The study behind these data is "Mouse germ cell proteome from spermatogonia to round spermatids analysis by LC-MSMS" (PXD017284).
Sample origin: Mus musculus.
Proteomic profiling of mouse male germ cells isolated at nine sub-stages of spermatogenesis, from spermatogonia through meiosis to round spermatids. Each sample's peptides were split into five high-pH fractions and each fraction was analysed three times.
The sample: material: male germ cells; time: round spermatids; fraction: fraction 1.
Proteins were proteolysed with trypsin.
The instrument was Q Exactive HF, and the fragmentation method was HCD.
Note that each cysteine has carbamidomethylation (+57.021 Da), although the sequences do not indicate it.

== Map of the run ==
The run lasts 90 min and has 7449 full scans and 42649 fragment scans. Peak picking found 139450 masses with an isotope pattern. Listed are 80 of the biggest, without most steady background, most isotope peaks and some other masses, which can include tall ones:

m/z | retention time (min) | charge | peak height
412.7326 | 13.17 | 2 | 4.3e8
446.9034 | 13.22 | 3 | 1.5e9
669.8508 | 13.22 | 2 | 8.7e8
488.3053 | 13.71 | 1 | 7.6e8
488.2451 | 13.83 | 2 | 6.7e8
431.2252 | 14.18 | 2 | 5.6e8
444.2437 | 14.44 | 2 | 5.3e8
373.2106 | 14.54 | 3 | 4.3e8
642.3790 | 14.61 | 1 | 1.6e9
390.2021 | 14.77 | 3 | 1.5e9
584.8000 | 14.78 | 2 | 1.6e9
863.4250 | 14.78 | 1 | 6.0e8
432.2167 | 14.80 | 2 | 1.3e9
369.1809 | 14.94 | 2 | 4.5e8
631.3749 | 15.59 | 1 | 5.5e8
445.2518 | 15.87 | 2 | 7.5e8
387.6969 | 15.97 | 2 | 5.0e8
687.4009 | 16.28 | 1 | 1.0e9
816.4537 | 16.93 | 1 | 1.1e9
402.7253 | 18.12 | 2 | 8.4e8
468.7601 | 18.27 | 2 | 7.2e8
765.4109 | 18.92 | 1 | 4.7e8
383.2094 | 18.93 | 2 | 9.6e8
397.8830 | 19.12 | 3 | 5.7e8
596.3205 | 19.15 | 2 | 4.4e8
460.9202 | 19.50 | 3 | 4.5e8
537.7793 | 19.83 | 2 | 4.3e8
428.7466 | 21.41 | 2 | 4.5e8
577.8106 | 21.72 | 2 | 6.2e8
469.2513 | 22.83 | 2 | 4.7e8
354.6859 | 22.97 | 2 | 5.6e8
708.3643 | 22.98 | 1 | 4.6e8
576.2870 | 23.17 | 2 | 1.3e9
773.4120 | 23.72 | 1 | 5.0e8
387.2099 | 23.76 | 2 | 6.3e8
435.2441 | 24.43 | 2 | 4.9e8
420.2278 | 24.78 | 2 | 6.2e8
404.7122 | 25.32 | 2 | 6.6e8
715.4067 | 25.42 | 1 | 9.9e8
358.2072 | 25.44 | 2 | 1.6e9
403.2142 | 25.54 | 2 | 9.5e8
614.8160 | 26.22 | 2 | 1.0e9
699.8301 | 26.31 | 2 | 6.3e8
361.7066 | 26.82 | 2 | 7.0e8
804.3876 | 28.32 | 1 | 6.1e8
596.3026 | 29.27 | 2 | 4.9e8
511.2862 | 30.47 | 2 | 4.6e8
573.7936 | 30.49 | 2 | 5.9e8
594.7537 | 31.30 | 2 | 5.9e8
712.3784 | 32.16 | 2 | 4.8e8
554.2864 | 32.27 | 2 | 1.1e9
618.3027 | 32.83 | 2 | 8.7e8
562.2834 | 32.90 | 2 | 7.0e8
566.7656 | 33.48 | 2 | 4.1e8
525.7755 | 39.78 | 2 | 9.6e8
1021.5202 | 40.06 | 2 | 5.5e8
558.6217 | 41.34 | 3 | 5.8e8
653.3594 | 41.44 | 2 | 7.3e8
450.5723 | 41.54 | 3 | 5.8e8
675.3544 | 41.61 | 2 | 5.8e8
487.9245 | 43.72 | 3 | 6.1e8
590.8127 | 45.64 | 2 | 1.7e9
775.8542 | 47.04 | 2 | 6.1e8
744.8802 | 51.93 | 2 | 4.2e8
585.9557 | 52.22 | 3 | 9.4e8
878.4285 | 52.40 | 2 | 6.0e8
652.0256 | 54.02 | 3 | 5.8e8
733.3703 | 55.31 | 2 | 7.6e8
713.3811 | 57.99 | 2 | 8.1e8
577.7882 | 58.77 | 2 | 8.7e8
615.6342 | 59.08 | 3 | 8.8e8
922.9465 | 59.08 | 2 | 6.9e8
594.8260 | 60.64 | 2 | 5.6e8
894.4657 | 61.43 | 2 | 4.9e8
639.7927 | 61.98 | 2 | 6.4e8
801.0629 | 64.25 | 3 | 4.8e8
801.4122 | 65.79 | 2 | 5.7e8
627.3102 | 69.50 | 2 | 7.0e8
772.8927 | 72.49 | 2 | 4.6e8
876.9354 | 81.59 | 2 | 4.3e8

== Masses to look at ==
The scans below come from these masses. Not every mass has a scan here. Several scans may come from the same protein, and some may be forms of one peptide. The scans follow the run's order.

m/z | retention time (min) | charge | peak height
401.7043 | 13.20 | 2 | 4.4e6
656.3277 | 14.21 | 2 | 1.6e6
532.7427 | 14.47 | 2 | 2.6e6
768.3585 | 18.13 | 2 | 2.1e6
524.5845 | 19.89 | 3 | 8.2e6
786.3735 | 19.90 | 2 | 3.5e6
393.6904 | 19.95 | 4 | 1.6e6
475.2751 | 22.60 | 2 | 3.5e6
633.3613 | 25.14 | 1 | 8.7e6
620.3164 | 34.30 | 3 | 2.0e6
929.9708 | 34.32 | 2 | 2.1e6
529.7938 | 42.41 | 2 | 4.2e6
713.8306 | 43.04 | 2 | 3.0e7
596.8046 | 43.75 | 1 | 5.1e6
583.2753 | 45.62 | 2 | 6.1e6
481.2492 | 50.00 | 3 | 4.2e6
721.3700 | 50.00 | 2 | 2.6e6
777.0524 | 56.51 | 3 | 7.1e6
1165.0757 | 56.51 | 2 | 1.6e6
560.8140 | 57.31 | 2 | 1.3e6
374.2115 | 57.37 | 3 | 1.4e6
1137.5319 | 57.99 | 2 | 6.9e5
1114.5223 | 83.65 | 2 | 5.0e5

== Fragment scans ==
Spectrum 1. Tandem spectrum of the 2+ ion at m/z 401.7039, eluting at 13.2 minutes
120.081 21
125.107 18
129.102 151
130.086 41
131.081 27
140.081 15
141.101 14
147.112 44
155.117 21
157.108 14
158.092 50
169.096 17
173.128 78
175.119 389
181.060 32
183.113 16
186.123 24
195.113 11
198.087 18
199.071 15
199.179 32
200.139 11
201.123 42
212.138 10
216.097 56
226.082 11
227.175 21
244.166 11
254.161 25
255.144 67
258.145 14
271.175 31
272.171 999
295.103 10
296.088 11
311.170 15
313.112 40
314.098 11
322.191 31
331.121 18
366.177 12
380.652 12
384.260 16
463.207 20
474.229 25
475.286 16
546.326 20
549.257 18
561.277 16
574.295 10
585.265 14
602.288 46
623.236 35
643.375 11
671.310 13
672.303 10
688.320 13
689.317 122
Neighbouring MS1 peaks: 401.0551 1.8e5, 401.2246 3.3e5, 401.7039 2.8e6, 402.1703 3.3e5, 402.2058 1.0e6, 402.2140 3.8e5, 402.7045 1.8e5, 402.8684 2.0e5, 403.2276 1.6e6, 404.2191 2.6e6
Peak labels: 272.171 [y2], 175.119 [y1], 689.317 [y6], 173.128 [a2], 255.144 [y2-NH3], 216.097 [int(SQ)], 158.092 [y1-NH3], 602.288 [y5], 201.123 [b2], 313.112 [int(QSD-H2O)], 474.229 [y4], 254.161 [y2-H2O], 331.121 [int(QSD)], 198.087 [int(SQ-H2O)], 183.113 [b2-H2O], 311.170 [b3-H2O], 585.265 [y5-NH3], 157.108 [y1-H2O], 671.310 [y6-H2O]
Leading candidate: LSQSDPR (confidence 0.98)
From: Hypoxia-inducible factor 1-alpha inhibitor (Hif1an, Q8BLR9)

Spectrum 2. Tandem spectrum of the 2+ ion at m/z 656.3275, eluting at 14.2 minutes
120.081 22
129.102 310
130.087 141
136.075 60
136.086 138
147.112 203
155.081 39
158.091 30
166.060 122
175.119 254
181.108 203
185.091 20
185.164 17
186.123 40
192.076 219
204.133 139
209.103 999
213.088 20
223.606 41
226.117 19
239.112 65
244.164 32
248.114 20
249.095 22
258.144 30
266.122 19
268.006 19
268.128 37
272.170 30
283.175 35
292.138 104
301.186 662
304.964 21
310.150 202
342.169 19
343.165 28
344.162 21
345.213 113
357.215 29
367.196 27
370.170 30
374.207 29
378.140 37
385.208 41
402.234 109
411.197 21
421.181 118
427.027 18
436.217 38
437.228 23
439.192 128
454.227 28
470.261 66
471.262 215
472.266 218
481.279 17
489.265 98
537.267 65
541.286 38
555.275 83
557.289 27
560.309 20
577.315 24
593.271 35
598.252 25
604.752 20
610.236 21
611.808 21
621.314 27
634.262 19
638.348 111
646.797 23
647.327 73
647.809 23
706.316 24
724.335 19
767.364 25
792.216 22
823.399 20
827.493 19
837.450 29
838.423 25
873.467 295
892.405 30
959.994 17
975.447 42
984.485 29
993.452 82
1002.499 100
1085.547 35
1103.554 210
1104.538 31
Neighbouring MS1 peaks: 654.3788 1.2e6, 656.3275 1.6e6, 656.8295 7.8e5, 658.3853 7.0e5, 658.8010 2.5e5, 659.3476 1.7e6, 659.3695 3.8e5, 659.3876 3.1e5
Peak labels: 209.103 [b2], 301.186 [y3], 129.102 [y1-H2O], 873.467 [y9], 1103.554 [y11], 147.112 [y1], 181.108 [a2], 310.150 [b3], 130.087 [y1-NH3], 204.133 [y2], 439.192 [b4], 421.181 [b4-H2O], 402.234 [y4], 292.138 [b3-H2O], 1002.499 [y10], 489.265 [y5], 993.452 [b10-H2O], 647.327 [parent-H2O^2], 239.112 [int(HT)], 385.208 [y4-NH3], 186.123 [y2-H2O], 155.081 [int(PG)], 1085.547 [y11-H2O], 283.175 [y3-H2O], 892.405 [b9-H2O], 706.316 [b7-H2O], 647.809 [parent-NH3^2], 611.808 [y12-H2O^2], 411.197 [a4], 823.399 [b8], 185.091 [int(PS)]
Leading candidate: AHTEPSTVSTPGK (confidence 0.99)
From: Spermatogenesis-associated protein 31F1B (Spata31f1b, C0HKD1)

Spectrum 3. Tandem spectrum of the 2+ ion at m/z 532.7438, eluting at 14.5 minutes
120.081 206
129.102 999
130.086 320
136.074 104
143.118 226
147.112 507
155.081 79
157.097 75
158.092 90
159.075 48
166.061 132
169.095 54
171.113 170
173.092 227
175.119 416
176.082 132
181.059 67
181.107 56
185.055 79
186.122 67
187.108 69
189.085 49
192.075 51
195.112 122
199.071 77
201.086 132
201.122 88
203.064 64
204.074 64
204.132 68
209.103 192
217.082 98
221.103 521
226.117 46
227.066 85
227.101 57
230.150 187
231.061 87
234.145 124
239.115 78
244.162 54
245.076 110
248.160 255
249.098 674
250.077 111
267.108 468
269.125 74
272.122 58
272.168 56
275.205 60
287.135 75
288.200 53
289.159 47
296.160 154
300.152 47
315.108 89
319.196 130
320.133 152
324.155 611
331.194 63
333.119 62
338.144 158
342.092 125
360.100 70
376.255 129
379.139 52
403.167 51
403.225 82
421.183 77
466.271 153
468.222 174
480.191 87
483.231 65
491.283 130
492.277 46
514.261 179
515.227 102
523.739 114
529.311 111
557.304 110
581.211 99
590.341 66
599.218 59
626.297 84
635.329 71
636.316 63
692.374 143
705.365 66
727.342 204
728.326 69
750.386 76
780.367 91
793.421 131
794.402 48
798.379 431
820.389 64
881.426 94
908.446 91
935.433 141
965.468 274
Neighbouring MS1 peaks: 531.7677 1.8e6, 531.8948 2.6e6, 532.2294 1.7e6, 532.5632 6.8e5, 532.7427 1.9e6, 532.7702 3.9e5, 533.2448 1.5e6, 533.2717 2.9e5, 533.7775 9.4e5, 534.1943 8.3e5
Peak labels: 129.102 [y1-H2O], 249.098 [b2-H2O], 147.112 [y1], 267.108 [b2], 798.379 [y7], 130.086 [y1-NH3], 248.160 [y2], 120.081 [immonium F], 727.342 [y6], 230.150 [y2-H2O], 468.222 [y8^2], 338.144 [b3], 466.271 [y4], 320.133 [b3-H2O], 935.433 [y8], 319.196 [y3], 523.739 [parent-H2O^2], 581.211 [b5-H2O], 780.367 [y7-H2O], 480.191 [int(ATCF)], 626.297 [y5], 239.115 [a2], 421.183 [b4-H2O], 333.119 [int(ATC)], 599.218 [b5], 379.139 [int(CFA)]
Leading candidate: EHATCFATK (confidence 0.99)
From: Cell cycle checkpoint protein RAD1 (Rad1, Q9QWZ1)

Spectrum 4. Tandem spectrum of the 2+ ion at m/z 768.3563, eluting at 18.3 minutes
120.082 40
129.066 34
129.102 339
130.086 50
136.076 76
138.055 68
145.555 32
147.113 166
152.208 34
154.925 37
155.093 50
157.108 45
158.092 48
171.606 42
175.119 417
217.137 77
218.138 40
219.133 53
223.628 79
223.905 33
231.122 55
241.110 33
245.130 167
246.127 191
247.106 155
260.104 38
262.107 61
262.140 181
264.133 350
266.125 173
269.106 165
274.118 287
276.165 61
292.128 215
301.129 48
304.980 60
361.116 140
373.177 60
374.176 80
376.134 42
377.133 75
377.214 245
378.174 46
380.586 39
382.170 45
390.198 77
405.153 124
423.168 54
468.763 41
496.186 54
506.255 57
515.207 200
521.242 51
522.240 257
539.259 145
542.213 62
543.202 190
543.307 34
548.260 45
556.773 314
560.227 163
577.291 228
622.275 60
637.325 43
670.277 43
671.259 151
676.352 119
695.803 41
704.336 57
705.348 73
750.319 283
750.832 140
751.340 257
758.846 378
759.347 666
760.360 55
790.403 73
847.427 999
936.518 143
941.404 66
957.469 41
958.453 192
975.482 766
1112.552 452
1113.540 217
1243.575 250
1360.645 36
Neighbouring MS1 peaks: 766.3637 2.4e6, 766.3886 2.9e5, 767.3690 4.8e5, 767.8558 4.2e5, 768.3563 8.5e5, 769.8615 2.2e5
Peak labels: 847.427 [y8], 975.482 [y9], 759.347 [parent-NH3^2], 175.119 [y1], 758.846 [parent-H2O^2], 264.133 [a2], 556.773 [y10^2], 274.118 [b2-H2O], 1243.575 [y11], 377.214 [y3], 577.291 [y5], 292.128 [b2], 958.453 [y9-NH3], 543.202 [b4-NH3], 266.125 [int(HQ)], 269.106 [int(MH)], 560.227 [b4], 671.259 [b5-NH3], 405.153 [b3-H2O], 136.076 [immonium Y], 790.403 [y7], 542.213 [b4-H2O], 276.165 [y2], 506.255 [y4], 423.168 [b3], 158.092 [y1-NH3], 157.108 [y1-H2O], 548.260 [y10-NH3^2], 670.277 [b5-H2O], 957.469 [y9-H2O], 241.110 [int(MH-CO)]
Leading candidate: QYMHQGNVAETTR at M+1 (confidence 0.99)
From: Coiled-coil and C2 domain-containing protein 1B (Cc2d1b, Q8BRN9)

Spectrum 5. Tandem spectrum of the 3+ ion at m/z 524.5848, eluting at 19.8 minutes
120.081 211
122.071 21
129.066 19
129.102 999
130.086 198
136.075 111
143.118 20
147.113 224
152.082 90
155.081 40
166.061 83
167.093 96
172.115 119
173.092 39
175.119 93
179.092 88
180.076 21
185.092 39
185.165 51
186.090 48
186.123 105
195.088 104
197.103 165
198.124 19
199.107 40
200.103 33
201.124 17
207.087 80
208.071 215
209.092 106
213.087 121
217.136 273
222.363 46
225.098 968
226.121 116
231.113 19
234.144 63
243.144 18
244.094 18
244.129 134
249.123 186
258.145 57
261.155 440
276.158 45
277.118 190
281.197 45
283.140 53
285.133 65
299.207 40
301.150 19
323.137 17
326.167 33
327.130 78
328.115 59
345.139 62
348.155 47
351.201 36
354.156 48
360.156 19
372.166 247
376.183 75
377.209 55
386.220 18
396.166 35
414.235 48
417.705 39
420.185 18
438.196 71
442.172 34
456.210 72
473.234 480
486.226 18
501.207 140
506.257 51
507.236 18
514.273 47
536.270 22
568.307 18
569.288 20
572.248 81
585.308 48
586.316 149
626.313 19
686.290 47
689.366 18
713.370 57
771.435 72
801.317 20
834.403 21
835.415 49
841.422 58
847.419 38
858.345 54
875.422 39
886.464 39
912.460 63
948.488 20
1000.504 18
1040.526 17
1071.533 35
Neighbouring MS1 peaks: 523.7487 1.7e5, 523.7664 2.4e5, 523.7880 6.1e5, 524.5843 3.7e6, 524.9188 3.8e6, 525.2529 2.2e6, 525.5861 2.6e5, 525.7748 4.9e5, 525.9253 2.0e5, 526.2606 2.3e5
Peak labels: 129.102 [y1-H2O], 225.098 [b2], 473.234 [y4], 261.155 [y2], 372.166 [b3], 147.113 [y1], 120.081 [immonium F], 130.086 [y1-NH3], 277.118 [int(FE)], 249.123 [int(FE-CO)], 197.103 [a2], 586.316 [y5], 501.207 [b4], 244.129 [y2-NH3], 213.087 [int(PD)], 186.123 [int(GK)], 572.248 [b5], 207.087 [b2-H2O], 327.130 [int(PDN)], 376.183 [y3], 456.210 [y4-NH3], 771.435 [y7], 285.133 [int(HF)], 858.345 [b8], 414.235 [int(N[Deamidated]GKL)], 354.156 [b3-H2O], 686.290 [b6], 348.155 [int(FEA)], 299.207 [int(GKL)], 185.092 [int(PD-CO)], 886.464 [y8], 1071.533 [y10], 536.270 [y10^2], 801.317 [b7], 569.288 [y5-NH3], 301.150 [int(N[Deamidated]GK)], 568.307 [y5-H2O], 386.220 [y7^2], 243.144 [y2-H2O], 1000.504 [y9]
Leading candidate: SHFEANN[Deamidated]GKLPDNK (confidence 0.99)
From: Leucine--tRNA ligase, cytoplasmic (Lars1, Q8BMJ2)

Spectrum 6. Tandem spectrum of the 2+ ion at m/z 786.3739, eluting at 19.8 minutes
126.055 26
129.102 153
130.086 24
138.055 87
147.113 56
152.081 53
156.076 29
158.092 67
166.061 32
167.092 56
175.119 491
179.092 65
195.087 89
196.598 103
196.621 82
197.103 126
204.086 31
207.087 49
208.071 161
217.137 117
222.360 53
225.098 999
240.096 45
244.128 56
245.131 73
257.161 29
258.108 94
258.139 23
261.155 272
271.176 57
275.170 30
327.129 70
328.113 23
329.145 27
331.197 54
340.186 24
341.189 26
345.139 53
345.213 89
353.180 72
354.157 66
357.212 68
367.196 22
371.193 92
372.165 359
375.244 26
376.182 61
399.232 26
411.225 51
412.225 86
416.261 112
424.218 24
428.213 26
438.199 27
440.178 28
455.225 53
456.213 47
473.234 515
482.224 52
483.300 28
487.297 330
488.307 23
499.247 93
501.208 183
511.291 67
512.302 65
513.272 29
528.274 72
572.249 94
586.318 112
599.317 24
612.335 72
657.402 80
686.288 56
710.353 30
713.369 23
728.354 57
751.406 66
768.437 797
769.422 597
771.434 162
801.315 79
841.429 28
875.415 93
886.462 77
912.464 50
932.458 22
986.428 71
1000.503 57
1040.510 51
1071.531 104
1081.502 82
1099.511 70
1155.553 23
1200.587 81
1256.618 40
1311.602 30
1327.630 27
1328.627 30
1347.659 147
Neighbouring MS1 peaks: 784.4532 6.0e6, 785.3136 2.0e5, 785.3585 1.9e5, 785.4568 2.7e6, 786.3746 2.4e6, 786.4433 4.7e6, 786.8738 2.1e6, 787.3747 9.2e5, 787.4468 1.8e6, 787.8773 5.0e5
The same neutral mass as scan 5, at another charge and at about the same time. Recurring here: scan 5's y2, y3, y4, y5, y7, y8, y9 and y10.
Peak labels: 225.098 [b2], 473.234 [y4], 372.165 [b3], 261.155 [y2], 501.208 [b4], 771.434 [y7], 129.102 [y1-H2O], 1347.659 [y12], 197.103 [a2], 586.318 [y5], 1071.531 [y10], 572.249 [b5], 1081.502 [b10-H2O], 1200.587 [y11], 801.315 [b7], 886.462 [y8], 986.428 [b9], 327.129 [int(PDN)], 1099.511 [b10], 354.157 [b3-H2O], 376.182 [y3], 1000.503 [y9], 686.288 [b6], 244.128 [y2-NH3], 147.113 [y1], 455.225 [y4-H2O], 207.087 [b2-H2O], 1311.602 [b12], 130.086 [y1-NH3]
Leading candidate: SHFEANN[Deamidated]GKLPDNK (confidence 0.99)
From: Leucine--tRNA ligase, cytoplasmic (Lars1, Q8BMJ2)

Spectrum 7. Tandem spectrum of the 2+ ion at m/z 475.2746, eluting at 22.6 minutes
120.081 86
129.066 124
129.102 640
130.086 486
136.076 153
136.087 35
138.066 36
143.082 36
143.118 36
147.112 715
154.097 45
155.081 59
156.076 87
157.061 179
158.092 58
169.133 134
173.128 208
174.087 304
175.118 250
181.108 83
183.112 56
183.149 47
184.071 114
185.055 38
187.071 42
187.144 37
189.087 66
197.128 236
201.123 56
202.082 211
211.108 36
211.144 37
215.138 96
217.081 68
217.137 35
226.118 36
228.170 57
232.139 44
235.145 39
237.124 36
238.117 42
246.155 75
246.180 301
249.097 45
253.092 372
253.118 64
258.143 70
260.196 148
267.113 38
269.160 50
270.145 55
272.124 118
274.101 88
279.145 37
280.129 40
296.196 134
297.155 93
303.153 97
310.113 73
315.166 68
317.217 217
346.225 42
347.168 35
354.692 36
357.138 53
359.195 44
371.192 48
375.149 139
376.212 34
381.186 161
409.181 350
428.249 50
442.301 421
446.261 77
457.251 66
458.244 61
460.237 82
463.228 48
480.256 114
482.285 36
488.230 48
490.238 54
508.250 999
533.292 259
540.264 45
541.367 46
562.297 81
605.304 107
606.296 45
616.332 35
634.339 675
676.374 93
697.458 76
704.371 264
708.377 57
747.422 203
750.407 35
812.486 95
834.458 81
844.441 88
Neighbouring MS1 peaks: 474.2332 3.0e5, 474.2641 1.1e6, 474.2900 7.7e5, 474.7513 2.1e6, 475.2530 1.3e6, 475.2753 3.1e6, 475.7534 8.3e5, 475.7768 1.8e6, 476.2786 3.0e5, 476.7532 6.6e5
Peak labels: 508.250 [b5], 147.112 [y1], 129.102 [y1-H2O], 130.086 [y1-NH3], 442.301 [y4], 253.092 [b2], 409.181 [b4], 246.180 [y2], 704.371 [b7], 381.186 [a4], 296.196 [int(VVP)], 272.124 [int(N[Deamidated]GV)], 480.256 [a5], 605.304 [b6], 303.153 [b6^2], 812.486 [y8], 676.374 [a7], 697.458 [y7], 310.113 [b3], 228.170 [y2-H2O], 490.238 [b5-H2O], 371.192 [int(N[Deamidated]GVV)], 541.367 [y5]
Leading candidate: HN[Deamidated]GVVPVVK (confidence 0.99)
From: Leucine--tRNA ligase, cytoplasmic (Lars1, Q8BMJ2)

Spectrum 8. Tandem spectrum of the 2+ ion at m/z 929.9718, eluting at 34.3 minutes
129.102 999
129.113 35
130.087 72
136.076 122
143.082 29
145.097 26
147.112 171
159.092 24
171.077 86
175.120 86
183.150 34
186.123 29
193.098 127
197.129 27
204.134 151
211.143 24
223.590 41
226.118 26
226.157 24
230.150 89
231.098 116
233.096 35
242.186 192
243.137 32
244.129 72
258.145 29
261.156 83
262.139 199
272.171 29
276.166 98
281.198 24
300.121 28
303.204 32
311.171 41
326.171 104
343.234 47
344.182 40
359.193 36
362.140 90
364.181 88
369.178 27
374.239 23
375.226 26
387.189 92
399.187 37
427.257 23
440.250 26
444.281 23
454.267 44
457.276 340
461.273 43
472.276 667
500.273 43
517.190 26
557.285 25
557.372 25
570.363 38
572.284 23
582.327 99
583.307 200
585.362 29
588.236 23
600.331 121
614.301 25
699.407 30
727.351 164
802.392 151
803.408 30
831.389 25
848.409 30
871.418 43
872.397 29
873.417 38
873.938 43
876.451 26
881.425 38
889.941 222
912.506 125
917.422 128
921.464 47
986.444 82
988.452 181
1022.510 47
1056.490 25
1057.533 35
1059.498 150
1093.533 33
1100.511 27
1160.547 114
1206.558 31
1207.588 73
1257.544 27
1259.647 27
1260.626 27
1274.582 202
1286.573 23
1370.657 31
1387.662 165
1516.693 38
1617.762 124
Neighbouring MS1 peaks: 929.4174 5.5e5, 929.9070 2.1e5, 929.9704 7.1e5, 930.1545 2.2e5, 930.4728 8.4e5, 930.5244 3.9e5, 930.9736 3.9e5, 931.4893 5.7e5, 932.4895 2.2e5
Peak labels: 129.102 [y1-H2O], 472.276 [b4], 1274.582 [y12], 583.307 [y5-NH3], 262.139 [y2], 242.186 [b2], 988.452 [y9], 147.112 [y1], 1387.662 [b13], 802.392 [y7], 1059.498 [y10], 917.422 [y8], 1617.762 [y15], 600.331 [y5], 231.098 [int(TE)], 1160.547 [y11], 326.171 [int(PLD)], 582.327 [y5-H2O], 230.150 [int(KT)], 244.129 [y2-H2O], 130.087 [y1-NH3], 343.234 [b3], 921.464 [parent-NH3^2], 454.267 [b4-H2O], 344.182 [int(TEL)], 1516.693 [y14], 873.417 [y16^2], 359.193 [int(KTE)], 1057.533 [b10], 183.150 [int(PL-CO)], 1370.657 [b13-NH3], 848.409 [b16-NH3^2], 699.407 [b6], 143.082 [int(AA)], 585.362 [b5], 1257.544 [y12-NH3], 375.226 [y3], 226.118 [int(QP)], 211.143 [int(PL)], 444.281 [a4]
Leading candidate: IKTELNTAADSDQPLDK (confidence 0.99)
From: PAX3- and PAX7-binding protein 1 (Paxbp1, P58501)

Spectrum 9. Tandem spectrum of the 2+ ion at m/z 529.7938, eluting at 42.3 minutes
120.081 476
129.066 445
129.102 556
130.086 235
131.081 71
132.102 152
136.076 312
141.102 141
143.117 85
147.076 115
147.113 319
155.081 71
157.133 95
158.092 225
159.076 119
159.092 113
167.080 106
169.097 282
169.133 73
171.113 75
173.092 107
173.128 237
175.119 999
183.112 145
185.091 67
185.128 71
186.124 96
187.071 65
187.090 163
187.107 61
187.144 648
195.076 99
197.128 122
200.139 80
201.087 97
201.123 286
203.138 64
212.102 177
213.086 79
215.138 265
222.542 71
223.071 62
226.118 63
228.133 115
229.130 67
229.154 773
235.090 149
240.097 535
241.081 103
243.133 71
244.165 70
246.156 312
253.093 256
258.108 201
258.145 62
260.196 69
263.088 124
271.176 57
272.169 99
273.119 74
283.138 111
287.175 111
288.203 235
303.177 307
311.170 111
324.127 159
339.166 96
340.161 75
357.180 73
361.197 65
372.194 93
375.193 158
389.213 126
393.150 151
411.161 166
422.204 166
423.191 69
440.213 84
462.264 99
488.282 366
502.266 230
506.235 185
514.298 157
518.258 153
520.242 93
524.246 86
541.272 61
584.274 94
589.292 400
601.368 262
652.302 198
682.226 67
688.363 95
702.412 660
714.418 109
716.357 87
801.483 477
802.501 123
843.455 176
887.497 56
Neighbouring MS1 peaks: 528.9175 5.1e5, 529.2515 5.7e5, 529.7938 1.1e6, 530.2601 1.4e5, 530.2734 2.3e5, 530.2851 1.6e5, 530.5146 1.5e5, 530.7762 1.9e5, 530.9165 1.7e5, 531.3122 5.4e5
Peak labels: 175.119 [y1], 702.412 [y6], 240.097 [b2-H2O], 801.483 [y7], 488.282 [y4], 246.156 [y2], 601.368 [y5], 158.092 [y1-NH3], 258.108 [b2], 241.081 [b2-NH3], 339.166 [b3-H2O], 440.213 [b4-H2O], 357.180 [b3], 229.130 [y2-NH3]
Leading candidate: EQVTLLEAR (confidence 0.99)
From: Coiled-coil and C2 domain-containing protein 1B (Cc2d1b, Q8BRN9)

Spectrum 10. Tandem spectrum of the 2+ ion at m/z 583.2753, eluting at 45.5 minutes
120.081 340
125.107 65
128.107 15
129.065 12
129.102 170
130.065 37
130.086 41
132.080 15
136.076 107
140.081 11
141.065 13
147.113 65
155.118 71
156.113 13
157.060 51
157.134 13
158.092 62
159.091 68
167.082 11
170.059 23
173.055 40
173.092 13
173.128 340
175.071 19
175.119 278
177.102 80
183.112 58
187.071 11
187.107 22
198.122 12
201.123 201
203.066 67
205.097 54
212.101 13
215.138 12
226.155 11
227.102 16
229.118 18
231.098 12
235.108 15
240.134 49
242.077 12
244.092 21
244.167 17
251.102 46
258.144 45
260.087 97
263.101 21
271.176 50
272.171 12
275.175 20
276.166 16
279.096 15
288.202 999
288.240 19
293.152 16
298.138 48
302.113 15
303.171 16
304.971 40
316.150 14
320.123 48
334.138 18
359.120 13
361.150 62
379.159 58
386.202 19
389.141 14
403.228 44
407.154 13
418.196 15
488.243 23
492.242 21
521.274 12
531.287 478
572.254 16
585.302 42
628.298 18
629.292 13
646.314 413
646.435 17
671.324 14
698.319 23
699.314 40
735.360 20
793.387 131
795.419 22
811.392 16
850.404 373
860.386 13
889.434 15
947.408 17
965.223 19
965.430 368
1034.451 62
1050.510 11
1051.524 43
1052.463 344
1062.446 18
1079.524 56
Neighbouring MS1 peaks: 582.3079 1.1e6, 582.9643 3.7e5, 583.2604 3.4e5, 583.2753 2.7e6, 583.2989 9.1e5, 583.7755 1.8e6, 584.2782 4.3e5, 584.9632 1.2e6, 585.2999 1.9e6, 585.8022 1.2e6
Peak labels: 288.202 [y2], 531.287 [y5], 646.314 [y6], 850.404 [y8], 965.430 [y9], 1052.463 [y10], 173.128 [a2], 120.081 [immonium F], 175.119 [y1], 201.123 [b2], 793.387 [y7], 260.087 [int(SDG)], 177.102 [int(GF-CO)], 203.066 [int(SD)], 158.092 [y1-NH3], 1034.451 [y10-H2O], 183.112 [b2-H2O], 205.097 [int(GF)], 271.176 [y2-NH3], 320.123 [int(DGF)], 298.138 [b3-H2O], 403.228 [y3], 173.055 [int(DG)], 244.092 [int(N[Deamidated]GA)], 263.101 [int(FN[Deamidated])], 175.071 [int(SD-CO)], 386.202 [y3-NH3], 628.298 [y6-H2O], 229.118 [int(DL)], 235.108 [int(FN[Deamidated]-CO)], 316.150 [b3], 407.154 [int(SDGF)], 359.120 [int(N[Deamidated]GAD)], 629.292 [y6-NH3], 129.065 [int(GA)], 242.077 [int(SDG-H2O)], 187.071 [int(AD)]
Leading candidate: LSDGFN[Deamidated]GADLR (confidence 0.99)
From: 26S proteasome regulatory subunit 10B (Psmc6, P62334)

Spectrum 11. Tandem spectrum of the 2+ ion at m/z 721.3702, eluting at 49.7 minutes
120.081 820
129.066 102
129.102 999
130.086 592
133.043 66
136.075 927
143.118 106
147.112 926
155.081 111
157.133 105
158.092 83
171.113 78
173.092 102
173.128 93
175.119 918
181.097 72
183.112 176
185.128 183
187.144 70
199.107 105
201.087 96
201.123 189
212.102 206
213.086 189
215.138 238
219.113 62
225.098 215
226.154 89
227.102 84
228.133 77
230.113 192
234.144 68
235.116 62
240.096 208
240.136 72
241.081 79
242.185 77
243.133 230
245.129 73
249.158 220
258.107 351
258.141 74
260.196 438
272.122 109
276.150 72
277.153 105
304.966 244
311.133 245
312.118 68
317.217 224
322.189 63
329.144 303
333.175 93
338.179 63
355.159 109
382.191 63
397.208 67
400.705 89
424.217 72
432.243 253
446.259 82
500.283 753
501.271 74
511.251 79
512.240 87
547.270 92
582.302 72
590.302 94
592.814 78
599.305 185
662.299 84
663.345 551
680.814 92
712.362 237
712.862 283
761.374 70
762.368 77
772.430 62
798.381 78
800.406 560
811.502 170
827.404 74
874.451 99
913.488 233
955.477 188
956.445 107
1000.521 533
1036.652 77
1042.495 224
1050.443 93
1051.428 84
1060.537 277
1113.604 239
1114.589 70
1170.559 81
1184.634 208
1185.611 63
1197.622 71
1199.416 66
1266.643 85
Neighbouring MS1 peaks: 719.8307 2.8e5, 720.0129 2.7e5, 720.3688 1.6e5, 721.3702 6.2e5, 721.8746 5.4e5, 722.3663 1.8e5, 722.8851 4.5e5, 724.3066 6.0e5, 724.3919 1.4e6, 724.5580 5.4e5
Peak labels: 136.075 [immonium Y], 175.119 [y1], 500.283 [y4], 800.406 [y6], 663.345 [y5], 1000.521 [y8], 258.107 [b2], 329.144 [b3], 712.862 [parent-NH3^2], 311.133 [b3-H2O], 1113.604 [y9], 712.362 [parent-H2O^2], 913.488 [y7], 240.096 [b2-H2O], 1184.634 [y10], 230.113 [a2], 400.705 [y6^2], 512.240 [b5-NH3], 158.092 [y1-NH3], 511.251 [b5-H2O], 241.081 [b2-NH3], 762.368 [b7-NH3], 424.217 [b4-H2O], 312.118 [b3-NH3]
Leading candidate: QEALSLHYPIDR (confidence 0.99)
From: Actin-related protein T2 (Actrt2, Q9D9L5)

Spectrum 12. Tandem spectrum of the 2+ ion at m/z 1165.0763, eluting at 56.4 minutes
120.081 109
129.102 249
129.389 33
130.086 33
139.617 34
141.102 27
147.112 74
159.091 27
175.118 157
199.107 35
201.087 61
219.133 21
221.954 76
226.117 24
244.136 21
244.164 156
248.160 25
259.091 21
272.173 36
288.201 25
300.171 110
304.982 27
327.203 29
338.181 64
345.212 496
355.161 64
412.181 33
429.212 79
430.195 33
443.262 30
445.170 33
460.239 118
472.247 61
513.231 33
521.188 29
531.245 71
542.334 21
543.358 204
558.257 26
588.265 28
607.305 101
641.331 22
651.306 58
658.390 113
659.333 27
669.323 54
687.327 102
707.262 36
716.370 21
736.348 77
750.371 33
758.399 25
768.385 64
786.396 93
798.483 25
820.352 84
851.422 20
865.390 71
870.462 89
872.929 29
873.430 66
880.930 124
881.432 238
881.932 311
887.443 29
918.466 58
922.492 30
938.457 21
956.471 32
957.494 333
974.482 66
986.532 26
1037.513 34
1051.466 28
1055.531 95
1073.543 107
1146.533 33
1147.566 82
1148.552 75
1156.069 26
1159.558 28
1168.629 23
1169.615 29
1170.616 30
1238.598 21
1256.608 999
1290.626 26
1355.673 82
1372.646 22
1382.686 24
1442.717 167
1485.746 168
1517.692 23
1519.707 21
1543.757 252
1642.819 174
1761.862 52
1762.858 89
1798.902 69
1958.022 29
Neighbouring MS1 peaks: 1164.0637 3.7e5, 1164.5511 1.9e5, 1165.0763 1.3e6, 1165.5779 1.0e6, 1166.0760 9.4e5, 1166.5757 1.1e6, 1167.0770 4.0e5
Peak labels: 1256.608 [y12], 957.494 [y9], 1543.757 [y15], 543.358 [y5], 1642.819 [y16], 1442.717 [y14], 175.118 [y1], 658.390 [y6], 1073.543 [b11], 687.327 [b7], 1055.531 [b11-H2O], 786.396 [b8], 870.462 [y8], 1355.673 [y13], 531.245 [b5], 1798.902 [y18], 974.482 [b10], 355.161 [b3-H2O], 768.385 [b8-H2O], 669.323 [b7-H2O], 412.181 [b4-H2O], 513.231 [b5-H2O], 430.195 [b4], 956.471 [b10-H2O], 887.443 [b9], 588.265 [b6], 1159.558 [y11], 659.333 [a7], 1156.069 [parent-H2O^2], 288.201 [y2], 758.399 [a8], 1372.646 [b14], 1238.598 [y12-H2O]
Leading candidate: EDKGTGVVTSVPSDSPDDLAALR (confidence 0.99)
From: Leucine--tRNA ligase, cytoplasmic (Lars1, Q8BMJ2)

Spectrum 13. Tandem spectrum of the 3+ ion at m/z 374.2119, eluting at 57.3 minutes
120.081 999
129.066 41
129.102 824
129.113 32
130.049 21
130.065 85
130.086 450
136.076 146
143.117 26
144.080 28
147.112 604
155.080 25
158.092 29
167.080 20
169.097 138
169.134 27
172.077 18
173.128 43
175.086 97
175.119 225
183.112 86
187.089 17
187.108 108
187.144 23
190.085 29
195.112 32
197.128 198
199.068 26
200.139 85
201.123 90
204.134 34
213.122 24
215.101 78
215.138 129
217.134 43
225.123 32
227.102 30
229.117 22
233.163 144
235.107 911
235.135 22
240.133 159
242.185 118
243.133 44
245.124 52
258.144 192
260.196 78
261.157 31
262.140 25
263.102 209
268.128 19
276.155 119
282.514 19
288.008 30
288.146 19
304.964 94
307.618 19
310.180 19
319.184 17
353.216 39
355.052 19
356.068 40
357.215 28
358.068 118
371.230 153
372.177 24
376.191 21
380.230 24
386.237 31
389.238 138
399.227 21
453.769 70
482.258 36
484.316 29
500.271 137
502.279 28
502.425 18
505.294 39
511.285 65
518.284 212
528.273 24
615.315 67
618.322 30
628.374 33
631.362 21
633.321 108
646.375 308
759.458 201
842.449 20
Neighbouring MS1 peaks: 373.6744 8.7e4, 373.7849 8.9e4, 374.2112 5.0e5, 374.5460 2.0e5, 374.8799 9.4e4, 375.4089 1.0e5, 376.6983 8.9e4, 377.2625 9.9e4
Peak labels: 120.081 [immonium F], 235.107 [int(DF-CO)], 129.102 [y1-H2O], 147.112 [y1], 130.086 [y1-NH3], 646.375 [y5], 518.284 [y4], 263.102 [int(DF)], 759.458 [y6], 258.144 [y2-H2O], 371.230 [y3-H2O], 233.163 [int(FL-CO)], 389.238 [y3], 500.271 [y4-H2O], 215.138 [int(EI-CO)], 276.155 [y2], 242.185 [int(LK)], 187.108 [a2], 215.101 [b2], 453.769 [y7^2], 511.285 [y8^2], 243.133 [int(EI)], 628.374 [y5-H2O], 225.123 [int(EI-H2O)], 261.157 [int(FL)], 502.279 [y8-H2O^2], 380.230 [y6^2], 372.177 [int(EIE)]
Leading candidate: VDFLKEIEK (confidence 0.99)
From: Leucine--tRNA ligase, cytoplasmic (Lars1, Q8BMJ2)

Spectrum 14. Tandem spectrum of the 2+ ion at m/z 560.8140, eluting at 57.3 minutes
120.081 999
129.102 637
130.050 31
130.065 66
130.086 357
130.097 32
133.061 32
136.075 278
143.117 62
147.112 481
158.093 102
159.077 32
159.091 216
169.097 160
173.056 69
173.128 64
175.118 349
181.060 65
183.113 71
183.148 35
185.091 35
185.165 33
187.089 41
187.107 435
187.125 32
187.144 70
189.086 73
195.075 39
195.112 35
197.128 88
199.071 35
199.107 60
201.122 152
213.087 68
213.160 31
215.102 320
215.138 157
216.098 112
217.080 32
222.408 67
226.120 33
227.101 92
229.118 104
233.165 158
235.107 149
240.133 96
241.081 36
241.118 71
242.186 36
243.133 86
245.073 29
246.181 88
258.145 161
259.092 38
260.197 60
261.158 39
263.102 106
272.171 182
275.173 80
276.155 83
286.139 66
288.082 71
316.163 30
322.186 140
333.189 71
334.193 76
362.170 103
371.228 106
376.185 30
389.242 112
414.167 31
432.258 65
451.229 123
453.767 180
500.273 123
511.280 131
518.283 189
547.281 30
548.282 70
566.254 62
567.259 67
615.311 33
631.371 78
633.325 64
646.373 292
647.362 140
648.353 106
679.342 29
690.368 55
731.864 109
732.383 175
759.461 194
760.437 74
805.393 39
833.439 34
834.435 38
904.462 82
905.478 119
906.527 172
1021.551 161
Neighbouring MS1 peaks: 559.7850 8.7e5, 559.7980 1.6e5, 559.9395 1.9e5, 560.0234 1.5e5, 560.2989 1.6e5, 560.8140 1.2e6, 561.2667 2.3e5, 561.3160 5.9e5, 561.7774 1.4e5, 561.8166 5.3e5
Same neutral mass as scan 13, in a different charge state and at about the same time. Recurring here: scan 13's y1, y2, y3, y4, y5, y6, y7^2 and y8^2.
Peak labels: 120.081 [immonium F], 129.102 [y1-H2O], 147.112 [y1], 187.107 [a2], 130.086 [y1-NH3], 215.102 [b2], 646.373 [y5], 759.461 [y6], 518.283 [y4], 453.767 [y7^2], 906.527 [y7], 1021.551 [y8], 258.145 [y2-H2O], 233.165 [int(FL-CO)], 215.138 [int(EI-CO)], 235.107 [int(DF-CO)], 511.280 [y8^2], 500.273 [y4-H2O], 389.242 [y3], 263.102 [int(DF)], 371.228 [y3-H2O], 362.170 [b3], 243.133 [int(EI)], 276.155 [y2], 261.158 [int(FL)], 242.186 [int(LK)], 376.185 [int(DFL)]
Leading candidate: VDFLKEIEK (confidence 0.99)
From: Leucine--tRNA ligase, cytoplasmic (Lars1, Q8BMJ2)

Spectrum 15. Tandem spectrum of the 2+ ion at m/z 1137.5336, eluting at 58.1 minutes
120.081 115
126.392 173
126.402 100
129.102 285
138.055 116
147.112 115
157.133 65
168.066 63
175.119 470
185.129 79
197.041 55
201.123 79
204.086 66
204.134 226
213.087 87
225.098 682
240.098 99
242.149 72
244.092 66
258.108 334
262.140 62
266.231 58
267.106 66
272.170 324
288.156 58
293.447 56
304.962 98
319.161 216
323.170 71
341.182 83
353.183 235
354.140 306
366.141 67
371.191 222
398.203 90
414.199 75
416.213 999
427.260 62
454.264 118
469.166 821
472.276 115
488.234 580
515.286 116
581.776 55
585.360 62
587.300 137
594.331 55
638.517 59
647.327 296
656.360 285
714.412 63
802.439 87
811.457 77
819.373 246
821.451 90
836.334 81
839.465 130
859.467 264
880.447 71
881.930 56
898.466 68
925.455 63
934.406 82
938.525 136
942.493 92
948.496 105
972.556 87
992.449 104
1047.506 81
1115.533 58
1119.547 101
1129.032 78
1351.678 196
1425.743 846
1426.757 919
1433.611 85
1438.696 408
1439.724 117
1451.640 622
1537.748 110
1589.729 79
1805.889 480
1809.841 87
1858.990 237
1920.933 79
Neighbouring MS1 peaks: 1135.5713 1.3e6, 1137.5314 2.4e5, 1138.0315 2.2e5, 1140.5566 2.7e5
Peak labels: 469.166 [b4], 225.098 [b2], 1805.889 [y17], 175.119 [y1], 1438.696 [y13], 354.140 [b3], 859.467 [y8], 353.183 [int(EQI-H2O)], 371.191 [int(EQI)], 1351.678 [y12], 972.556 [y9], 802.439 [y7], 1920.933 [y18], 1129.032 [parent-NH3^2]
Leading candidate: SHEDPGNVSYSEIGGLSEQIR (confidence 0.90)
From: 26S proteasome regulatory subunit 10B (Psmc6, P62334)

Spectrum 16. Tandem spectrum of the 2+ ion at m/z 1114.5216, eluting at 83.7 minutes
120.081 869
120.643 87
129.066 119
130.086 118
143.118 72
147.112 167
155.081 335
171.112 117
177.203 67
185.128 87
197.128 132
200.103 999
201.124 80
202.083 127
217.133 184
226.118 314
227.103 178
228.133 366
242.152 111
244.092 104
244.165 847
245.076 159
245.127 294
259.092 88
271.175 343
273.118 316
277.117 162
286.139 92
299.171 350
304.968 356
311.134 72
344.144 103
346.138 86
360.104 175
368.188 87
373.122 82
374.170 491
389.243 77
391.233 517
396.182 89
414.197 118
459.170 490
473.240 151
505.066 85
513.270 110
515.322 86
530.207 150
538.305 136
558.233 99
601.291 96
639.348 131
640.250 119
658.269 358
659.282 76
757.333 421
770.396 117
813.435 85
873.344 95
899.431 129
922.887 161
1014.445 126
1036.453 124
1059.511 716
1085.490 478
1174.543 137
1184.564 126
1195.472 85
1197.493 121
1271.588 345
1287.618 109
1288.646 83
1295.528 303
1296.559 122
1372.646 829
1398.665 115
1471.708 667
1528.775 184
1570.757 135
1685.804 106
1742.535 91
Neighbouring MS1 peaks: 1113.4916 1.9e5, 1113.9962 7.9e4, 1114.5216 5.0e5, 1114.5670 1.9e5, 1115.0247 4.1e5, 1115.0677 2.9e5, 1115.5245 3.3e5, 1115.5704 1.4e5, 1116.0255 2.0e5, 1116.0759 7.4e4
Peak labels: 200.103 [b3], 120.081 [immonium F], 244.165 [y2], 1372.646 [y12], 1471.708 [y13], 391.233 [y3], 459.170 [int(VDED)], 1085.490 [y9], 757.333 [b8], 658.269 [b7], 299.171 [b4], 1271.588 [y11], 271.175 [a4], 245.127 [int(FP)], 217.133 [int(FP-CO)], 360.104 [int(DED)], 147.112 [y1], 245.076 [int(DE)], 538.305 [y4], 639.348 [y5], 899.431 [y7], 1184.564 [y10], 129.066 [b2], 640.250 [b7-H2O], 130.086 [y1-NH3], 414.197 [b5], 770.396 [y6], 171.112 [int(AV)], 1685.804 [y15], 344.144 [int(VDE)], 286.139 [int(AVD)], 396.182 [b5-H2O], 201.124 [int(VT)], 143.118 [int(AV-CO)]
Leading candidate: GAAVDEDVVTSVADEMTFFPK (confidence 0.99)
From: Torsin-1B (Tor1b, Q9ER41)

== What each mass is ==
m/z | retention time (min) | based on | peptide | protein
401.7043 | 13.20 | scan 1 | LSQSDPR | Hif1an
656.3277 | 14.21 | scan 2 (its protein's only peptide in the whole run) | AHTEPSTVSTPGK | Spata31f1b (rests on one peptide)
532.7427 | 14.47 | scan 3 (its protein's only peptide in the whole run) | EHATCFATK | Rad1 (rests on one peptide)
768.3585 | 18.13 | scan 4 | QYMHQGNVAETTR at M+1 | Cc2d1b
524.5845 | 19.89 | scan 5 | SHFEANN[Deamidated]GKLPDNK | Lars1
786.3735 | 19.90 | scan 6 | SHFEANN[Deamidated]GKLPDNK | Lars1
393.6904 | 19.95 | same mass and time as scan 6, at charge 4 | SHFEANN[Deamidated]GKLPDNK | Lars1
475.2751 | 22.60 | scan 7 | HN[Deamidated]GVVPVVK | Lars1
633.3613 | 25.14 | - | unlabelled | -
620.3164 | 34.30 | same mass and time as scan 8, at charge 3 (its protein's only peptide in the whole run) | IKTELNTAADSDQPLDK | Paxbp1 (rests on one peptide)
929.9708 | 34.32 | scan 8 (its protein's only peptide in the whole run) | IKTELNTAADSDQPLDK | Paxbp1 (rests on one peptide)
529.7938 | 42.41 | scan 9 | EQVTLLEAR | Cc2d1b
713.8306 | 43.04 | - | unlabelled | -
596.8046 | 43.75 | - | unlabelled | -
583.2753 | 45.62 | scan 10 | LSDGFN[Deamidated]GADLR | Psmc6
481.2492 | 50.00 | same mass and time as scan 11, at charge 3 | QEALSLHYPIDR | Actrt2
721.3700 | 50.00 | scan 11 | QEALSLHYPIDR | Actrt2
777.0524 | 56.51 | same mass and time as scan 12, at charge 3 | EDKGTGVVTSVPSDSPDDLAALR | Lars1
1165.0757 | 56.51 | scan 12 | EDKGTGVVTSVPSDSPDDLAALR | Lars1
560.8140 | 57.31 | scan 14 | VDFLKEIEK | Lars1
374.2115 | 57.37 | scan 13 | VDFLKEIEK | Lars1
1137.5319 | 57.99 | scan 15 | SHEDPGNVSYSEIGGLSEQIR | Psmc6
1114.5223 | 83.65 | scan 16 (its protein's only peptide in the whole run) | GAAVDEDVVTSVADEMTFFPK | Tor1b (rests on one peptide)

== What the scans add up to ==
- Scans 4 and 9: 2 peptides of Coiled-coil and C2 domain-containing protein 1B (Cc2d1b, Q8BRN9). These scans cover residues 525-533 and 630-642 of its 848 residues.
- Scans 5, 6, 7, 12, 13 and 14: 4 peptides of Leucine--tRNA ligase, cytoplasmic (Lars1, Q8BMJ2). These scans cover residues 10-18, 344-352, 384-406 and 959-972 of its 1178 residues.
- Scans 10 and 15: 2 peptides of 26S proteasome regulatory subunit 10B (Psmc6, P62334). These scans cover residues 123-143 and 334-344 of its 389 residues.